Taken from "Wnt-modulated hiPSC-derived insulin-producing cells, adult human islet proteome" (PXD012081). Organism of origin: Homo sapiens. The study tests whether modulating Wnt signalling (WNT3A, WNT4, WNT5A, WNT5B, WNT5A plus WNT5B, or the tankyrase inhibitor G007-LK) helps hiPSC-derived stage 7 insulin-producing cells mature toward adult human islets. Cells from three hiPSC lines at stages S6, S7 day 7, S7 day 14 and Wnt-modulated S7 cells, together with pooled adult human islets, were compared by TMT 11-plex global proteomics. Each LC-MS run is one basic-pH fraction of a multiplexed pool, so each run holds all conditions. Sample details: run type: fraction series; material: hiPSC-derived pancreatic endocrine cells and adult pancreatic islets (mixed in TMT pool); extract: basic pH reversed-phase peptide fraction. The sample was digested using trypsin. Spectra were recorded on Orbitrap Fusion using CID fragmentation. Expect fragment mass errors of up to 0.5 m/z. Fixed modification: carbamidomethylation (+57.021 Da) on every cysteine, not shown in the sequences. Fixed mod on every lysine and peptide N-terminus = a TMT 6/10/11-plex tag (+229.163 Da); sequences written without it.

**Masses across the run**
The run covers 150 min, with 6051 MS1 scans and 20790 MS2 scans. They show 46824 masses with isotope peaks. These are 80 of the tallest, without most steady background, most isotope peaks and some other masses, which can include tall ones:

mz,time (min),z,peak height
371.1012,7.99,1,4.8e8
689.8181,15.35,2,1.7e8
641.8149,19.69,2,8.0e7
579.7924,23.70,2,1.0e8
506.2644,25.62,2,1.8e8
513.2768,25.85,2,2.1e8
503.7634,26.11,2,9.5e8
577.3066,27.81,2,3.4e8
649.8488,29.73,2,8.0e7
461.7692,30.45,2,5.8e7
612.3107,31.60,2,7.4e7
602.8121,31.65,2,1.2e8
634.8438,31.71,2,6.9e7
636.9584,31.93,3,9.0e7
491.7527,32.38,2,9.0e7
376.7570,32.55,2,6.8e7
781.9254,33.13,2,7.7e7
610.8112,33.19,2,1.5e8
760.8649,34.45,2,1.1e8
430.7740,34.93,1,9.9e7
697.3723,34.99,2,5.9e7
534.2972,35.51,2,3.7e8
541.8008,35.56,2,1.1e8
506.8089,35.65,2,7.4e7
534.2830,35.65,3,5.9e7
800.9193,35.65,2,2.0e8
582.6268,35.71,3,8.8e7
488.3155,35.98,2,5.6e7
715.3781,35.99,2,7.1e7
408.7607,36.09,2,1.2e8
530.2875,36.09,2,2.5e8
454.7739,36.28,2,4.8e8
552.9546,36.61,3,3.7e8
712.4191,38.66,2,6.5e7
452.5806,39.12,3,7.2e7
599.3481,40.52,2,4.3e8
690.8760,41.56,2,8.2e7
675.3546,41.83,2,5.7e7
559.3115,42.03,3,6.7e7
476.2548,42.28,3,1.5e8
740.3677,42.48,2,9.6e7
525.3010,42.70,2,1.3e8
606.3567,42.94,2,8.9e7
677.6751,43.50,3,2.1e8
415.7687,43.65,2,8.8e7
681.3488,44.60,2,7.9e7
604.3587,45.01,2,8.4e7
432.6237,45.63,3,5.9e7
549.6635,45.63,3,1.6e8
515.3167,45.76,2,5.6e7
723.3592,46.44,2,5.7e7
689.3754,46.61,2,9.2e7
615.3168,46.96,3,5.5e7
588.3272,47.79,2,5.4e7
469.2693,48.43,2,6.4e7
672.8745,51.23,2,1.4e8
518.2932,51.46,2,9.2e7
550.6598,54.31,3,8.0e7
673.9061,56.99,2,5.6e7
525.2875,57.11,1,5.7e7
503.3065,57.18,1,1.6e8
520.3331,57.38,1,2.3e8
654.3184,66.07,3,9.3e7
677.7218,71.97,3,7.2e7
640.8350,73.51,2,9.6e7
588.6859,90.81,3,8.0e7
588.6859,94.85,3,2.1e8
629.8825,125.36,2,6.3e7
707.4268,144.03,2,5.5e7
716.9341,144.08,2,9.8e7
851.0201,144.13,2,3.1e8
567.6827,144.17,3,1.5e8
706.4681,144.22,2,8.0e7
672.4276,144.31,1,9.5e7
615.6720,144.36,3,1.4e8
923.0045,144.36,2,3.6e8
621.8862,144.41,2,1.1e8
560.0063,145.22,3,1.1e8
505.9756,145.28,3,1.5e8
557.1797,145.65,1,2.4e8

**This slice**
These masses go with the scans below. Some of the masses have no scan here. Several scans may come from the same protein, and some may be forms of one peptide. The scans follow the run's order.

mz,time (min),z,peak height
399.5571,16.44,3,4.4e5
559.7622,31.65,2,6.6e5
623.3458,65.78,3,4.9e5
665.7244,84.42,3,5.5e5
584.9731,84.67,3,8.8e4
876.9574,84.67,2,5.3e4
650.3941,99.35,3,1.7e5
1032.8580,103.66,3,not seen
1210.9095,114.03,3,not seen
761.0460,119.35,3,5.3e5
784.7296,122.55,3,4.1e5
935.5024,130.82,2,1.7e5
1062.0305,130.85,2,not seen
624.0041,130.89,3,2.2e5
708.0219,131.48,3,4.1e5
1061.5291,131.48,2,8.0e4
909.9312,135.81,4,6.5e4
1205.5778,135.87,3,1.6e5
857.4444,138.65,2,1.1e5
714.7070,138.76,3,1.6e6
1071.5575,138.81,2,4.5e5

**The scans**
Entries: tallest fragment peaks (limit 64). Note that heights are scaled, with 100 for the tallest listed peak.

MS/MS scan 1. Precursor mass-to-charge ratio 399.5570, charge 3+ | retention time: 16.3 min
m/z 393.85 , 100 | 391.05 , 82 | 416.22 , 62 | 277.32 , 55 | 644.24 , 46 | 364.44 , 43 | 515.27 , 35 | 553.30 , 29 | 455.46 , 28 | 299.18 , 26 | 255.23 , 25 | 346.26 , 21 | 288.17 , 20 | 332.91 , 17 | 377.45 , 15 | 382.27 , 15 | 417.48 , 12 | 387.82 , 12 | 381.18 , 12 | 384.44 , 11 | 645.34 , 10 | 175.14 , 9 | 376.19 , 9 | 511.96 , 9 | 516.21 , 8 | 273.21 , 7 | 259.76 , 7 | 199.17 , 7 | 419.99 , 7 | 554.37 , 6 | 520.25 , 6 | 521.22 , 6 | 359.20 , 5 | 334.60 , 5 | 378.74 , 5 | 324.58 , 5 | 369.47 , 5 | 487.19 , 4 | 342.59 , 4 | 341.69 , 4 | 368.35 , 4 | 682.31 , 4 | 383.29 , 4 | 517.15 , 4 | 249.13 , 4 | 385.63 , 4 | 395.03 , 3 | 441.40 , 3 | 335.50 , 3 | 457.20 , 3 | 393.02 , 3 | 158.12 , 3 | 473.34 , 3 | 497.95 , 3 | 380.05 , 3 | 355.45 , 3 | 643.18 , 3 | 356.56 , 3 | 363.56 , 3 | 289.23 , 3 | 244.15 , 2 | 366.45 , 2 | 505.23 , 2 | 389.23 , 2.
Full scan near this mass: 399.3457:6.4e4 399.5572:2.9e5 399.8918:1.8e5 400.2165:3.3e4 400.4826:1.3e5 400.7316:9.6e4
What each peak is: 175.14 is y1 +R, 288.17 is y2 +L, 553.30 is y4 +HQ, 277.32 is y4²⁺, 682.31 is y5 +E, 341.69 is y5²⁺, 359.20 is b1 +E, 515.27 is b3 +GV, 644.24 is b4 +E, 455.46 is b6²⁺ +HQ, 511.96 is b7²⁺ +L, 382.27 is b5-H2O²⁺ or y6-H2O²⁺, 391.05 is y6²⁺ or b5²⁺, 416.22 is y3 or b2, 393.85 is precursor-H2O³⁺, 516.21 is b3+i, 554.37 is y4+i, 645.34 is b4+i
Peptide: EGVEHQLR
Est. probability: 0.98

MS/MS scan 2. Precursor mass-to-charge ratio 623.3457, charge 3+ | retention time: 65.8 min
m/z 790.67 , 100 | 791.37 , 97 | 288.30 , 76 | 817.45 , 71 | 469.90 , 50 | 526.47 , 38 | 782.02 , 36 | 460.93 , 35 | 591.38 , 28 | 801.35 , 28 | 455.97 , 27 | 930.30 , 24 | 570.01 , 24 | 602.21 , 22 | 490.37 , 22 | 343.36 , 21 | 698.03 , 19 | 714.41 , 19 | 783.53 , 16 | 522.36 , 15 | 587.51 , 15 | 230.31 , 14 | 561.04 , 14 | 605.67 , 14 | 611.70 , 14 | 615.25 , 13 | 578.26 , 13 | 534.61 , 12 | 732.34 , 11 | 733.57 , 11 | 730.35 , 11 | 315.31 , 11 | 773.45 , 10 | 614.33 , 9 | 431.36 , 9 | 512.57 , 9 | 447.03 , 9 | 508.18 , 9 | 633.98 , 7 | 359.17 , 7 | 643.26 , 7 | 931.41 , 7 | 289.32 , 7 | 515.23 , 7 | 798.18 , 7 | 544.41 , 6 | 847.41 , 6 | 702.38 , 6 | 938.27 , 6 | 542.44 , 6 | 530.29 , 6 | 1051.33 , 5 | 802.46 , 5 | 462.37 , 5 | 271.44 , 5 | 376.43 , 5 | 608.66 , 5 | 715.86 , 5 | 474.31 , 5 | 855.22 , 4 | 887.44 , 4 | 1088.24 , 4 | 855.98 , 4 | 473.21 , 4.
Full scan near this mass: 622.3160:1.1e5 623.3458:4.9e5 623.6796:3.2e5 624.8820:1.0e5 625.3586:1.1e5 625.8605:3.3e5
What each peak is: none made
Peptide: no peptide assigned

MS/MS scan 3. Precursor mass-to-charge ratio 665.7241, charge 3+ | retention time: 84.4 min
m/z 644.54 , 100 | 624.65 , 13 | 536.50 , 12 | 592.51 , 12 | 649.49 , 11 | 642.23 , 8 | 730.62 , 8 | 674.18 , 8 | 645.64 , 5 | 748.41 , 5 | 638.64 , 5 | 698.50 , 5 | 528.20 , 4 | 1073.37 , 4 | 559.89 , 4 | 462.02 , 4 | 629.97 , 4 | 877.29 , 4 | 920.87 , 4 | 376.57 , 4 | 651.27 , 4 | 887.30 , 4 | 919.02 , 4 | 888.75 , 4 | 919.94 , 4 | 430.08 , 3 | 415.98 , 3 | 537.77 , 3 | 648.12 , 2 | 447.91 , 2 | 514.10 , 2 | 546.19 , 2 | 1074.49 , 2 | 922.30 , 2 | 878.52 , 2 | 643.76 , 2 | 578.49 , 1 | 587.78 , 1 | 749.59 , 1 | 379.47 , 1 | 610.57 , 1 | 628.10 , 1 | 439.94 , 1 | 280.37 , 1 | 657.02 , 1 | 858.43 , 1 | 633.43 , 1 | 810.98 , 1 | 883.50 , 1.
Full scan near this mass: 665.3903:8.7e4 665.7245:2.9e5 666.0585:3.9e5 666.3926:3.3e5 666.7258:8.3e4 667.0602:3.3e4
What each peak is: 536.50 is y2 +CK, 649.49 is y3 +L, 748.41 is y4 +V, 462.02 is b4²⁺, 559.89 is b6²⁺ +PV, 624.65 is b7²⁺ +E, 674.18 is b8²⁺ +V, 749.59 is y4+i
Peptide: KM[+15.9949]STPVEVLCK
Est. probability: 0.99

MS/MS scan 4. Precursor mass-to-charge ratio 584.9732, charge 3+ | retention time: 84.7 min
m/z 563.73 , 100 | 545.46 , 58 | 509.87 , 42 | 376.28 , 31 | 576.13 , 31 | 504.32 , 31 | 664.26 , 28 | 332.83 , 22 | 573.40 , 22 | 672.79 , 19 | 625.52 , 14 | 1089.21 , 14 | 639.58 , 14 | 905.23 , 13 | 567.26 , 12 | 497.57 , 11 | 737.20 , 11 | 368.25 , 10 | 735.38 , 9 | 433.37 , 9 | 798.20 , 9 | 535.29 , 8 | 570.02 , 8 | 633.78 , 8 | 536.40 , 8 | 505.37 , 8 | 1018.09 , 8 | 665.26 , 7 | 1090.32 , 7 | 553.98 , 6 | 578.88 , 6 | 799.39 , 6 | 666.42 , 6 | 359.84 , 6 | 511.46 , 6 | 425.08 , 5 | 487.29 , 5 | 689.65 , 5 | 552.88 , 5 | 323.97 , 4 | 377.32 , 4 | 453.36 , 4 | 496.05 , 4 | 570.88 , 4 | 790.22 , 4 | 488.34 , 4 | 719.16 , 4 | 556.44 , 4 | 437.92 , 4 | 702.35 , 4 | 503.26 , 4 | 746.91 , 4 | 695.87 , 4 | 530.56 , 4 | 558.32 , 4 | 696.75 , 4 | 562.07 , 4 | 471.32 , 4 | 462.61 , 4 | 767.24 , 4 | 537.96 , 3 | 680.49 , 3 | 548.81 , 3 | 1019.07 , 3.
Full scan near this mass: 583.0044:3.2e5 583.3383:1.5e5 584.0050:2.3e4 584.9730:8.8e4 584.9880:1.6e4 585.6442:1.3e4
What each peak is: 376.28 is y1 +K, 504.32 is y2 +Q, 664.26 is y3 +C, 332.83 is y3²⁺, 735.38 is y4 +A, 368.25 is y4²⁺, 503.26 is b2 +SW, 790.22 is b5 +TDA, 905.23 is b6 +D, 509.87 is b7²⁺ +L, 545.46 is b8²⁺ +A, 487.29 is y2-NH3, 576.13 is a3, 625.52 is b9²⁺ or y9²⁺, 377.32 is y1+i, 505.37 is y2+i, 665.26 is y3+i
Peptide: SWTDADLACQK
Est. probability: 0.99

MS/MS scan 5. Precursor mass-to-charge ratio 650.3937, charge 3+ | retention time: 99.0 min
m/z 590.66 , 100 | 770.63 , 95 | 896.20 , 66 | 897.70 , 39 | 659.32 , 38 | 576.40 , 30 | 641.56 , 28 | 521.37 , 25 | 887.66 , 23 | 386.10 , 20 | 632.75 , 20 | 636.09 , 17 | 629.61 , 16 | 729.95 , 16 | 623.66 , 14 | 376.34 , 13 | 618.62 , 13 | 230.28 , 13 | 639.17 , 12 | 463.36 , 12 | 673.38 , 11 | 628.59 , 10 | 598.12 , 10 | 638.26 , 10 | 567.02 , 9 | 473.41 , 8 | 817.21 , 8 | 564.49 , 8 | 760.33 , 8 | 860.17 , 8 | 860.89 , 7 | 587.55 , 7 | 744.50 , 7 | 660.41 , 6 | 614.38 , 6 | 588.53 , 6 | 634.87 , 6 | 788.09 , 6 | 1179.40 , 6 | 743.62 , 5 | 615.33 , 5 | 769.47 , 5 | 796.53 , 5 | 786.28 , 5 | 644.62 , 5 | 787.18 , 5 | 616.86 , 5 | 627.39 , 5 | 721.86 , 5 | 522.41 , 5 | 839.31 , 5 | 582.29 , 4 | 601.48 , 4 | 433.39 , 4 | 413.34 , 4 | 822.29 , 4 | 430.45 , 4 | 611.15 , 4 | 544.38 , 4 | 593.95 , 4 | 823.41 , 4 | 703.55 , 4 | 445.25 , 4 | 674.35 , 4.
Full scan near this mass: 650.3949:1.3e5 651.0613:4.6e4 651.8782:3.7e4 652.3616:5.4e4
What each peak is: 376.34 is y1 +K, 463.36 is y2 +S, 576.40 is y3 +I, 673.38 is y4 +P, 770.63 is y5 +P, 386.10 is y5²⁺, 564.49 is y6²⁺ +K, 703.55 is y8²⁺ +DY, 817.21 is y10²⁺ +LN, 430.45 is b2 +SL, 544.38 is b3 +N, 659.32 is b4 +D, 590.66 is b6²⁺ +YK, 639.17 is b7²⁺ +P, 445.25 is y2-H2O, 660.41 is b4+i, 674.35 is y4+i
Peptide: SLNDYKPPISK
Est. probability: 0.99

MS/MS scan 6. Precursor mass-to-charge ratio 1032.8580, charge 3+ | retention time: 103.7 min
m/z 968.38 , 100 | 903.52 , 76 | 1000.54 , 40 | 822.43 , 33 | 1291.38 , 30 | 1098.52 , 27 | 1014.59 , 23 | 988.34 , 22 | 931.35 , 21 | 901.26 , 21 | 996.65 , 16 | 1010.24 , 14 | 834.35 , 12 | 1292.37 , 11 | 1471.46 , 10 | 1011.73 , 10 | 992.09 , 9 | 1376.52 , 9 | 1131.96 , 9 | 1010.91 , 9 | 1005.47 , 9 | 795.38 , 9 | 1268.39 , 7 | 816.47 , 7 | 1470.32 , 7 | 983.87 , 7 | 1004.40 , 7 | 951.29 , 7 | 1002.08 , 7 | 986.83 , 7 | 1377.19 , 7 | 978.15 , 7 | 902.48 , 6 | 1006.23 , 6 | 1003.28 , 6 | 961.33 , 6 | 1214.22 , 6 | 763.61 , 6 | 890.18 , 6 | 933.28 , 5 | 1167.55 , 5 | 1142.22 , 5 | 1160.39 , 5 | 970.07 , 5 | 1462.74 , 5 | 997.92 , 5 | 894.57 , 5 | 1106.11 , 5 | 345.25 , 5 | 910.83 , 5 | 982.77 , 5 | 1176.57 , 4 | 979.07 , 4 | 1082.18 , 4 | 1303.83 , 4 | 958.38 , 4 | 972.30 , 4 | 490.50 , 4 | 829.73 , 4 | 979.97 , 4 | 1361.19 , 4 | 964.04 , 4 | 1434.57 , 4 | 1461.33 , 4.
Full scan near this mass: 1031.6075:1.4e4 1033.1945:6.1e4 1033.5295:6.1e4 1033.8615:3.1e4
What each peak is: 834.35 is y6, 933.28 is y7 +V, 795.38 is y11²⁺, 903.52 is y13²⁺ +SE, 1098.52 is y17²⁺, 1376.52 is y23²⁺, 345.25 is b1 +D, 901.26 is b7, 972.30 is b8 +A, 1176.57 is b10 +FG, 1291.38 is b11 +N[+0.9840], 1131.96 is b18²⁺, 1167.55 is b19²⁺ +A, 1361.19 is b23²⁺, 1292.37 is b11+i
Peptide: DGPGETDAFGN[+0.9840]SEGKELVASGENK
Est. probability: 0.98

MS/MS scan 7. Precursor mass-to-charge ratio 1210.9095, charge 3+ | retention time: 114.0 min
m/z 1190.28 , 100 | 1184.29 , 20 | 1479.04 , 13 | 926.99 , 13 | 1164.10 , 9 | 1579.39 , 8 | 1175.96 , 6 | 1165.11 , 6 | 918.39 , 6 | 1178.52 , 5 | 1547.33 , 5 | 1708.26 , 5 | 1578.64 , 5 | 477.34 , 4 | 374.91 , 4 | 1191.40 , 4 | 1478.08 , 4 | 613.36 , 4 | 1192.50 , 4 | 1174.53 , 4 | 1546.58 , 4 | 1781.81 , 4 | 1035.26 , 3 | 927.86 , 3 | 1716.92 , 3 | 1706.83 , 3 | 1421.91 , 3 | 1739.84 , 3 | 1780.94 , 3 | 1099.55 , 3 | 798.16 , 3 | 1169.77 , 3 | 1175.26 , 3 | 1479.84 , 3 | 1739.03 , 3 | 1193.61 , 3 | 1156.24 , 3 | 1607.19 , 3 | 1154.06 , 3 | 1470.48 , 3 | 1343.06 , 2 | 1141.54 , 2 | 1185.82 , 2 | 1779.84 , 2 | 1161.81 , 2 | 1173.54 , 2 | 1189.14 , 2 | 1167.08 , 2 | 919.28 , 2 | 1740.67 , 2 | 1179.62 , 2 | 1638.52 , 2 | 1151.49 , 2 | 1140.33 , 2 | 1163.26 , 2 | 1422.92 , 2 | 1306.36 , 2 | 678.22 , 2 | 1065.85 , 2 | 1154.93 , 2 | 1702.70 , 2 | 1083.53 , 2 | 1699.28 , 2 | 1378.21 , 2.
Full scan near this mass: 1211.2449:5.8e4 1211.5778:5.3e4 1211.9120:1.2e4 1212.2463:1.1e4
What each peak is: 477.34 is y2 +TK, 374.91 is y4²⁺ +RD, 798.16 is y11²⁺, 1190.28 is b9, 1779.84 is b14, 1706.83 is y12-NH3, 1173.54 is b9-NH3, 1546.58 is b12-NH3, 1191.40 is b9+i, 1780.94 is b14+i
Peptide: QGM[+15.9949]DLSANQDEETDQETFQLEIDRDTK
Est. probability: 0.90

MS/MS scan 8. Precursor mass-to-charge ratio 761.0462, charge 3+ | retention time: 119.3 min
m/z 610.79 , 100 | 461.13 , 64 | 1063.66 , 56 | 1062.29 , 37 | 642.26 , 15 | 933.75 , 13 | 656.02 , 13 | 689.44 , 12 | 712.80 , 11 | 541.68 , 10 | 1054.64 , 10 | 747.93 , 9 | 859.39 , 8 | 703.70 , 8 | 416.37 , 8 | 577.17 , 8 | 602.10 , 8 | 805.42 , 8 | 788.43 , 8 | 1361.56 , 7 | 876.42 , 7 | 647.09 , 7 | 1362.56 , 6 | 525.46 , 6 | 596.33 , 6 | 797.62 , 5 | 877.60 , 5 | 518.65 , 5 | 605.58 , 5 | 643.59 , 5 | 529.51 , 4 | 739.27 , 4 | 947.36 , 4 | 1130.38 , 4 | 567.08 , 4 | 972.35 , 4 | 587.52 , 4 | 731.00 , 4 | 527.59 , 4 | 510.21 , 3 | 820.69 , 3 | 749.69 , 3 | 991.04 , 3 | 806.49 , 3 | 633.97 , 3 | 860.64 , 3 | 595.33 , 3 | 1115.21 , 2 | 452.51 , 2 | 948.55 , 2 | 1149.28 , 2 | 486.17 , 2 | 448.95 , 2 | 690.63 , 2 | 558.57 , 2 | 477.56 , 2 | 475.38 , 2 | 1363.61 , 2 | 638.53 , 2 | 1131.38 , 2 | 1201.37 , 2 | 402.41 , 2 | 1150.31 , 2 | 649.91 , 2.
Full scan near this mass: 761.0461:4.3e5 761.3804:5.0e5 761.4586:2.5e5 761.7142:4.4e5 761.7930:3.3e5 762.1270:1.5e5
What each peak is: 461.13 is y7²⁺, 703.70 is y12²⁺, 933.75 is y16²⁺, 991.04 is y17²⁺ +D, 416.37 is b2 +AD, 642.26 is b4 +LL, 805.42 is b5 +Y, 876.42 is b6 +A, 947.36 is b7 +A, 1062.29 is b8 +D, 1361.56 is b11 +SPD, 859.39 is b6-NH3, 806.49 is b5+i, 877.60 is b6+i, 948.55 is b7+i, 1362.56 is b11+i
Peptide: ADLLYAADSPDFCAPNRR
Est. probability: 0.99

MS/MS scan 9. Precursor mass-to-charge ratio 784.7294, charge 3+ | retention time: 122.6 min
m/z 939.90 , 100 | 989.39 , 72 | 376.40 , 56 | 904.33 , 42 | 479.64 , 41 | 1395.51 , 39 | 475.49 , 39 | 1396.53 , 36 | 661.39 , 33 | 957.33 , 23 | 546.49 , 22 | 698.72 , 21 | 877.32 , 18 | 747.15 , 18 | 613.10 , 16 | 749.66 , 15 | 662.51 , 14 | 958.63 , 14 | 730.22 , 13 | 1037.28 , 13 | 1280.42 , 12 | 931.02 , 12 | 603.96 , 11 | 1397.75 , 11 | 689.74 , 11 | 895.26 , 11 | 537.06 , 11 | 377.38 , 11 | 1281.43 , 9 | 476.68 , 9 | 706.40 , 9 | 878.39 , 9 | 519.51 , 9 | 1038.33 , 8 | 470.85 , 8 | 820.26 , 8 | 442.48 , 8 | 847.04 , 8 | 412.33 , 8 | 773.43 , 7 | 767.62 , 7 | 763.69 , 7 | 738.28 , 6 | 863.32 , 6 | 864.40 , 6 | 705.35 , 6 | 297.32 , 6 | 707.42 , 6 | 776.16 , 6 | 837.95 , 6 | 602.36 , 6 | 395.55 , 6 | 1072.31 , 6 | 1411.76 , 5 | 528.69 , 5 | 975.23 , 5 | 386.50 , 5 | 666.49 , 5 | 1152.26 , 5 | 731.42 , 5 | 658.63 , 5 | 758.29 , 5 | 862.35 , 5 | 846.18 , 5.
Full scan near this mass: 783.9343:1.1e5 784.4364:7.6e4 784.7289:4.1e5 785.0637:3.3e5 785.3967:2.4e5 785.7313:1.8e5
What each peak is: 376.40 is y1 +K, 475.49 is y2 +V, 546.49 is y3 +A, 661.39 is y4 +D, 957.33 is y7 +PAQ, 479.64 is y7²⁺, 1072.31 is y8 +D, 537.06 is y8²⁺, 602.36 is b3 +VLC, 730.22 is b4 +Q, 877.32 is b5 +F, 1037.28 is b6 +C, 1152.26 is b7 +D, 1280.42 is b8 +Q, 1395.51 is b9 +D, 698.72 is b9²⁺, 747.15 is b10²⁺ +P, 846.18 is b12²⁺ +AQ, 904.33 is b13²⁺ +D, 939.90 is b14²⁺ +A, 989.39 is b15²⁺ +V, 773.43 is b11-H2O²⁺, 377.38 is y1+i, 476.68 is y2+i, 662.51 is y4+i, 878.39 is b5+i, 1038.33 is b6+i, 1281.43 is b8+i, 1396.53 is b9+i
Peptide: VLCQFCDQDPAQDAVK
Est. probability: 0.99

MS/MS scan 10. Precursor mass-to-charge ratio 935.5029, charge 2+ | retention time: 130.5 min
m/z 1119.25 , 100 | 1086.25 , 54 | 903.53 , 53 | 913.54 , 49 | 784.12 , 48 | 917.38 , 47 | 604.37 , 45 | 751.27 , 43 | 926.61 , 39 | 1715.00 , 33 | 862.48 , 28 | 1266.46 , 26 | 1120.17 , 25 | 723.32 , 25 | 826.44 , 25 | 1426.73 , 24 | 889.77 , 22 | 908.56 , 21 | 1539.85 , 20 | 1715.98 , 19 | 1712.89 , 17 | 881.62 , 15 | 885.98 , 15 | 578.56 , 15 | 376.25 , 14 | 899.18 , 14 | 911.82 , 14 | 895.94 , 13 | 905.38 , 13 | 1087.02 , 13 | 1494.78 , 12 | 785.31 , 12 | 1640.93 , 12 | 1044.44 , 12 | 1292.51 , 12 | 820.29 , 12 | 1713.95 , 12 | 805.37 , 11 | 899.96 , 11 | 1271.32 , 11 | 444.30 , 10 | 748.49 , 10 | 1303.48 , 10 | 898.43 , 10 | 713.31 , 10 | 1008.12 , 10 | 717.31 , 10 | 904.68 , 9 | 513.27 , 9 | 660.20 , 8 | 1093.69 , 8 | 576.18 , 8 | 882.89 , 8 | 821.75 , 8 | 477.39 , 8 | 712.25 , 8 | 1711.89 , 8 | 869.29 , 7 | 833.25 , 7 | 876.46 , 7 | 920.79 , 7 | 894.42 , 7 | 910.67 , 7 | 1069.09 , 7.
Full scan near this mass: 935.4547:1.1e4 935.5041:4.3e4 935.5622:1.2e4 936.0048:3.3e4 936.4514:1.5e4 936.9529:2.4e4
What each peak is: 376.25 is y1 +K, 477.39 is y2 +T, 578.56 is y3 +T, 748.49 is y5 +GL, 805.37 is y6 +G, 862.48 is y7 +G, 1119.25 is y9 +PC, 1266.46 is y10 +F, 1426.73 is y11 +C, 1539.85 is y12 +L, 444.30 is b2 +TL, 604.37 is b3 +C, 751.27 is b4 +F, 1292.51 is b10, 1494.78 is b12 +TT, 576.18 is a3, 723.32 is a4, 820.29 is a5, 926.61 is precursor-H2O²⁺, 1120.17 is y9+i
Peptide: TLCFPCGGGLTTK
Est. probability: 0.99

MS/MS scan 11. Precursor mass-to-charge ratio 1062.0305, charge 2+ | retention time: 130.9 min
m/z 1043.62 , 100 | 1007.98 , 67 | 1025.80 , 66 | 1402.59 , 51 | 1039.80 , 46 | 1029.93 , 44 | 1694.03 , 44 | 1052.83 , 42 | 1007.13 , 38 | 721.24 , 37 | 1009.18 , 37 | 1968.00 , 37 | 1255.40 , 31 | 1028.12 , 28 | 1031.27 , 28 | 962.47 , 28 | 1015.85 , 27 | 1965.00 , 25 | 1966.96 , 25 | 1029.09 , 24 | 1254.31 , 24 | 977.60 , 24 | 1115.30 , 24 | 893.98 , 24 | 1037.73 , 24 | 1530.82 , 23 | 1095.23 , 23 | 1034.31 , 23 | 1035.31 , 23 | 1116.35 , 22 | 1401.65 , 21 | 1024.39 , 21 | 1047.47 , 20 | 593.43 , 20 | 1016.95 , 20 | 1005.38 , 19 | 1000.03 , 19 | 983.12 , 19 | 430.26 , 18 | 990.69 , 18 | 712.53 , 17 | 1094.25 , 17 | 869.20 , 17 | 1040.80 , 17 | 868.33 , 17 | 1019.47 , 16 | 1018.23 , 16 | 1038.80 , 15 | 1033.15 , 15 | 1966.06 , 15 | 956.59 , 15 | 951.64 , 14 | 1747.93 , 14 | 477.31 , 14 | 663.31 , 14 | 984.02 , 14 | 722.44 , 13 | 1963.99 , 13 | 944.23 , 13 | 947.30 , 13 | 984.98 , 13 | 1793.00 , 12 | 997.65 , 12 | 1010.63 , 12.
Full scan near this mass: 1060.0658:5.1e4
What each peak is: 477.31 is y2 +TK, 663.31 is y3 +W, 1007.13 is y6 +PSC, 1094.25 is y7 +S, 1254.31 is y8 +C, 1401.65 is y9 +F, 430.26 is b2 +TV, 721.24 is b4 +YQ, 868.33 is b5 +F, 1028.12 is b6 +C, 1115.30 is b7 +S, 722.44 is b4+i
Peptide: TVYQFCSPSCWTK as its M+1 isotope
Est. probability: 0.98

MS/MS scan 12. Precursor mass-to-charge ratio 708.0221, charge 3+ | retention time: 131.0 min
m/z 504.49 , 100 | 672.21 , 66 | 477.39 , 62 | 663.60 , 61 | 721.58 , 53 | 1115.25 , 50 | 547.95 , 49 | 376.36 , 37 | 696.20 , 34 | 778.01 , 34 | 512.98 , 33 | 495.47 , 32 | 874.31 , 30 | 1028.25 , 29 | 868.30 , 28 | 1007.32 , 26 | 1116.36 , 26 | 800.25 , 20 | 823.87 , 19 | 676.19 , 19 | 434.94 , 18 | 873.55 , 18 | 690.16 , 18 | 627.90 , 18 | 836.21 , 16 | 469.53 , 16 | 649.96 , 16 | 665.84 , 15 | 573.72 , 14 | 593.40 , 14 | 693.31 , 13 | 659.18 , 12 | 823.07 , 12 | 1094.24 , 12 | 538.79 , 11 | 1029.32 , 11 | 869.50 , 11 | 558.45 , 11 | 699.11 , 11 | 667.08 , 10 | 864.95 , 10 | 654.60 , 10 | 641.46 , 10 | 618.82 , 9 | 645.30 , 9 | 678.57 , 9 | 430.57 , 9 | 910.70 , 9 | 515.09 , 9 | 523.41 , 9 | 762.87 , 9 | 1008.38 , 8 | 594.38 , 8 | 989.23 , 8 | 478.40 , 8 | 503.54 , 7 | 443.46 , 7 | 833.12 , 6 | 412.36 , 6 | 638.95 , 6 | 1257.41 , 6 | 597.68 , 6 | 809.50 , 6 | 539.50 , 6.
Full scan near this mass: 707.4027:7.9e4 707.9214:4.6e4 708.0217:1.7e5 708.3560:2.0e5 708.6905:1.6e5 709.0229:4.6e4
What each peak is: 376.36 is y1 +K, 477.39 is y2 +T, 663.60 is y3 +W, 910.70 is y5 +SC, 504.49 is y6²⁺ +P, 547.95 is y7²⁺ +S, 627.90 is y8²⁺ +C, 593.40 is b3 +TVY, 515.09 is b6²⁺ +QFC, 558.45 is b7²⁺ +S, 874.31 is b12²⁺, 641.46 is b9-H2O²⁺, 864.95 is b12-H2O²⁺, 721.58 is b4 or b10-H2O²⁺, 478.40 is y2+i
Peptide: TVYQFCSPSCWTK
Est. probability: 0.99

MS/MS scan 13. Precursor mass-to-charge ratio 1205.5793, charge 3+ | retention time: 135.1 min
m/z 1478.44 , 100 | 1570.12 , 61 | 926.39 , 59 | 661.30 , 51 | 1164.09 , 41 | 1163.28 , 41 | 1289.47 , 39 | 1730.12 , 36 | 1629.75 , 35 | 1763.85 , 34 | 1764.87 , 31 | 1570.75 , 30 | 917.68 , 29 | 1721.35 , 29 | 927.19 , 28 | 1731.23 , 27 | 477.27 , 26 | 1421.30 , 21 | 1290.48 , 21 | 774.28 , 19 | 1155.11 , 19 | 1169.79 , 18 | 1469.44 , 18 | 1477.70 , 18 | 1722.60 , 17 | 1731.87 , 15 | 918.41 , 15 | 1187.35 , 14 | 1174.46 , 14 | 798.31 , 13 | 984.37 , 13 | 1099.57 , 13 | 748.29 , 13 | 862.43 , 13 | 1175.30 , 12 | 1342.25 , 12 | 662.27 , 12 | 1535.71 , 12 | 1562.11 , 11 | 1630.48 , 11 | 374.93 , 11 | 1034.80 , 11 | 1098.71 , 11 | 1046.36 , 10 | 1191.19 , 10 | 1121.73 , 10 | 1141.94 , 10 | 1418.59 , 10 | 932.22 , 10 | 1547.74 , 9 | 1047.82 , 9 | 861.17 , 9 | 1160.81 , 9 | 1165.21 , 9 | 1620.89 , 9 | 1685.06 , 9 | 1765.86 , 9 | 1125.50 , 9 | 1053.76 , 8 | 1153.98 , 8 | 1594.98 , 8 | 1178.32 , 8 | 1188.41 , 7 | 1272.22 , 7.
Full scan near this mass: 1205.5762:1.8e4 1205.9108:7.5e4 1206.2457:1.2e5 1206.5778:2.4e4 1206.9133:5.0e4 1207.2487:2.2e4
Against scan 7, this peptide measures about 15.99 Da lighter. Shared peaks include scan 7's y2 and y4²⁺. Moved by the same mass: scan 7's b9 to 1174.46, b14 to 1763.85.
What each peak is: 477.27 is y2 +TK, 748.29 is y4 +RD, 374.93 is y4²⁺, 1594.98 is y11, 862.43 is y12²⁺ +E, 926.39 is y13²⁺ +Q, 984.37 is y14²⁺ +D, 1034.80 is y15²⁺ +T, 1163.28 is y17²⁺ +EE, 1342.25 is y20²⁺ +NQD, 1421.30 is y22²⁺ +SA, 1477.70 is y23²⁺ +L, 1535.71 is y24²⁺ +D, 1629.75 is y26²⁺ +GM, 661.30 is b4, 774.28 is b5 +L, 1046.36 is b8 +SAN, 1174.46 is b9 +Q, 1289.47 is b10 +D, 1418.59 is b11 +E, 1547.74 is b12 +E, 1763.85 is b14 +TD, 1570.12 is b25²⁺, 917.68 is y13-H2O²⁺, 662.27 is b4+i, 1175.30 is b9+i, 1290.48 is b10+i, 1764.87 is b14+i
Peptide: QGMDLSANQDEETDQETFQLEIDRDTK
Est. probability: 0.99

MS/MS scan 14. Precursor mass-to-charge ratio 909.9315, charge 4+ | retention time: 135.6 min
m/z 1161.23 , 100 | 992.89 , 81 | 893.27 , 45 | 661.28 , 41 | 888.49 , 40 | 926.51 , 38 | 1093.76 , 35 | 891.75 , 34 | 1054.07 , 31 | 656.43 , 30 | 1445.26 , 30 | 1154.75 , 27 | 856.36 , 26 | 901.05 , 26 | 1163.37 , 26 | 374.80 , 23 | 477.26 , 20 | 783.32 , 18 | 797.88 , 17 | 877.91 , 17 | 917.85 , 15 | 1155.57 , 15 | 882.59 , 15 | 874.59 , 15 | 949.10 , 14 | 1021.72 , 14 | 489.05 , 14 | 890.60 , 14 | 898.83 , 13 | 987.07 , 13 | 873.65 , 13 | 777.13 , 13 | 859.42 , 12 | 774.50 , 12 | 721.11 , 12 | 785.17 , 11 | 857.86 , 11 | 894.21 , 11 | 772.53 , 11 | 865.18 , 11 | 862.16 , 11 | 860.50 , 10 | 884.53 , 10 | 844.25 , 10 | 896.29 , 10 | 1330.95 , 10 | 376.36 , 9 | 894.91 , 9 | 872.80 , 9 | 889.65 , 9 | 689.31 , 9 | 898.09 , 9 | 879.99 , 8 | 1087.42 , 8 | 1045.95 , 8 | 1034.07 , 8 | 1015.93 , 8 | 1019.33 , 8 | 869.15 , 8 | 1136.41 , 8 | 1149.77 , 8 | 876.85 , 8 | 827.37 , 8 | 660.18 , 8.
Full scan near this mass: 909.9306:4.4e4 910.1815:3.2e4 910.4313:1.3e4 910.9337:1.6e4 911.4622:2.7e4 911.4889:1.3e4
What each peak is: none made
Peptide: no reliable match

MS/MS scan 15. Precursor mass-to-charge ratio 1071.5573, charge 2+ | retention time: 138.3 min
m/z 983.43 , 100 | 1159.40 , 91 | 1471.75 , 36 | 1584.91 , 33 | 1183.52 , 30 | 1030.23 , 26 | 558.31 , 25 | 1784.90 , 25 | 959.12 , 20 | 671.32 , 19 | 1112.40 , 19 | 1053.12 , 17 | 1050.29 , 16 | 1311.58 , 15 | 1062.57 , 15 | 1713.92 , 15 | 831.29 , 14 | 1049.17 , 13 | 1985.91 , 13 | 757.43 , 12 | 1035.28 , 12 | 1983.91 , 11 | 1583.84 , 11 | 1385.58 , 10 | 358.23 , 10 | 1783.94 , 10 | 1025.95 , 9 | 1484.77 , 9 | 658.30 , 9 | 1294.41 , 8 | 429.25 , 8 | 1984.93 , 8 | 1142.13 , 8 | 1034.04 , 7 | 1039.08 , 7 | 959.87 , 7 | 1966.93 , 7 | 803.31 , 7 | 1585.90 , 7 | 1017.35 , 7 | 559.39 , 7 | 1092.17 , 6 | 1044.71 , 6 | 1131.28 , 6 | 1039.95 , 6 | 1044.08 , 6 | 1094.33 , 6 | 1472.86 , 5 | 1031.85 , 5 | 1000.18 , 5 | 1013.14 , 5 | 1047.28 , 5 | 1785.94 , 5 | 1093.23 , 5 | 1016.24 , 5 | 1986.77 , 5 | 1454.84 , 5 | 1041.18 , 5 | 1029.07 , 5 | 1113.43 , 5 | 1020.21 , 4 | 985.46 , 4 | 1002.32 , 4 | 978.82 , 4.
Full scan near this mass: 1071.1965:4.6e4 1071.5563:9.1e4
What each peak is: 658.30 is y6, 757.43 is y7 +V, 983.43 is y9 +PE, 1112.40 is y10 +E, 1183.52 is y11 +A, 1311.58 is y12 +Q, 1471.75 is y13 +C, 1584.91 is y14 +L, 1713.92 is y15 +E, 1784.90 is y16 +A, 358.23 is b1 +Q, 429.25 is b2 +A, 558.31 is b3 +E, 671.32 is b4 +L, 831.29 is b5 +C, 959.12 is b6 +Q, 1030.23 is b7 +A, 1159.40 is b8 +E, 1385.58 is b10 +PE, 1484.77 is b11 +V, 1583.84 is b12 +V, 1783.94 is b14 +AE, 803.31 is a5, 1002.32 is a7, 1062.57 is precursor-H2O²⁺, 1113.43 is y10+i, 1472.86 is y13+i, 1585.90 is y14+i, 1785.94 is y16+i
Peptide: QAELCQAEPEVVAELAR
Est. probability: 0.99

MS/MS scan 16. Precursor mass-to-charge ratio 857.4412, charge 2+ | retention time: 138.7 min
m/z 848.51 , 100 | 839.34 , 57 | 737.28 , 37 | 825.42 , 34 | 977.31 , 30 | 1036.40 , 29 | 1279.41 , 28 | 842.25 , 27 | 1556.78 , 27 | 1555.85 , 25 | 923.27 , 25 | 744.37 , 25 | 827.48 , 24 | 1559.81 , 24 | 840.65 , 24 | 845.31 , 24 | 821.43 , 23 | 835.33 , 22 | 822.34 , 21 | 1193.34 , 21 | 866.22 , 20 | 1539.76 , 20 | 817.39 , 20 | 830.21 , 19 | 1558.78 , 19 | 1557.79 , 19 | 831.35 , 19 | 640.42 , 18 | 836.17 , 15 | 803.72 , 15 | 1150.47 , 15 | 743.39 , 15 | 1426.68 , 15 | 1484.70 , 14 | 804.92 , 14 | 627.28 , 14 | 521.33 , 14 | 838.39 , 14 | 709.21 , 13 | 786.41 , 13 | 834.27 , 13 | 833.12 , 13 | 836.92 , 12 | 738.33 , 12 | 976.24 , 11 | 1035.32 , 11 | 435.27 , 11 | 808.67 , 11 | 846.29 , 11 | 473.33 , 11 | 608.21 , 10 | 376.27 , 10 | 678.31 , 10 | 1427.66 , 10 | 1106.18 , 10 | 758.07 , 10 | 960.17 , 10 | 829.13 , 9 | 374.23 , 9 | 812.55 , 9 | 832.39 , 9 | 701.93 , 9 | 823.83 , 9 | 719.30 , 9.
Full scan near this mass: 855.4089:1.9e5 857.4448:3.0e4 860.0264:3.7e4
What each peak is: none made
Peptide: unknown

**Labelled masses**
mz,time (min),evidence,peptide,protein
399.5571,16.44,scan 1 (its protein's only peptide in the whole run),EGVEHQLR,AURKB (rests on one peptide)
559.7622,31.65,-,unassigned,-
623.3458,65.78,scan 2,unassigned,-
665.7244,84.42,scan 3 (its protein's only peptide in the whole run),KM[+15.9949]STPVEVLCK,CSNK1A1L (or a close relative) (rests on one peptide)
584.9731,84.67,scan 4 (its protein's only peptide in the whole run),SWTDADLACQK,REG3A (rests on one peptide)
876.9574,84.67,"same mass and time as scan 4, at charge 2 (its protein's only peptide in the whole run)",SWTDADLACQK,REG3A (rests on one peptide)
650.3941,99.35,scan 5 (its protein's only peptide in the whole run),SLNDYKPPISK,SCAF8 (rests on one peptide)
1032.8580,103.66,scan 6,DGPGETDAFGN[+0.9840]SEGKELVASGENK,GLS (or a close relative)
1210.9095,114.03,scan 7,QGM[+15.9949]DLSANQDEETDQETFQLEIDRDTK,FSCN1
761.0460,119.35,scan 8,ADLLYAADSPDFCAPNRR,WNT6
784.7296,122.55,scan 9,VLCQFCDQDPAQDAVK,MID1
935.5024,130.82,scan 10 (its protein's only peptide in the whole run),TLCFPCGGGLTTK,SCUBE3 (rests on one peptide)
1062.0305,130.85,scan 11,TVYQFCSPSCWTK as its M+1 isotope,ZMYM3
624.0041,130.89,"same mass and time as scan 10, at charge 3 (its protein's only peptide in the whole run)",TLCFPCGGGLTTK,SCUBE3 (rests on one peptide)
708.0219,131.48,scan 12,TVYQFCSPSCWTK,ZMYM3
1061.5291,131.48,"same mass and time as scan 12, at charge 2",TVYQFCSPSCWTK,ZMYM3
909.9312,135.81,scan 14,unassigned,-
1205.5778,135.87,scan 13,QGMDLSANQDEETDQETFQLEIDRDTK,FSCN1
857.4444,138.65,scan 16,unassigned,-
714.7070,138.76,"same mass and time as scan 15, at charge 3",QAELCQAEPEVVAELAR,WNT6
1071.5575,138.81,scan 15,QAELCQAEPEVVAELAR,WNT6

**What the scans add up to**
- Scans 8 and 15: 2 peptides of Protein Wnt-6 (WNT6, Q9Y6F9). These scans cover residues 51-67 and 282-299 of its 365 residues.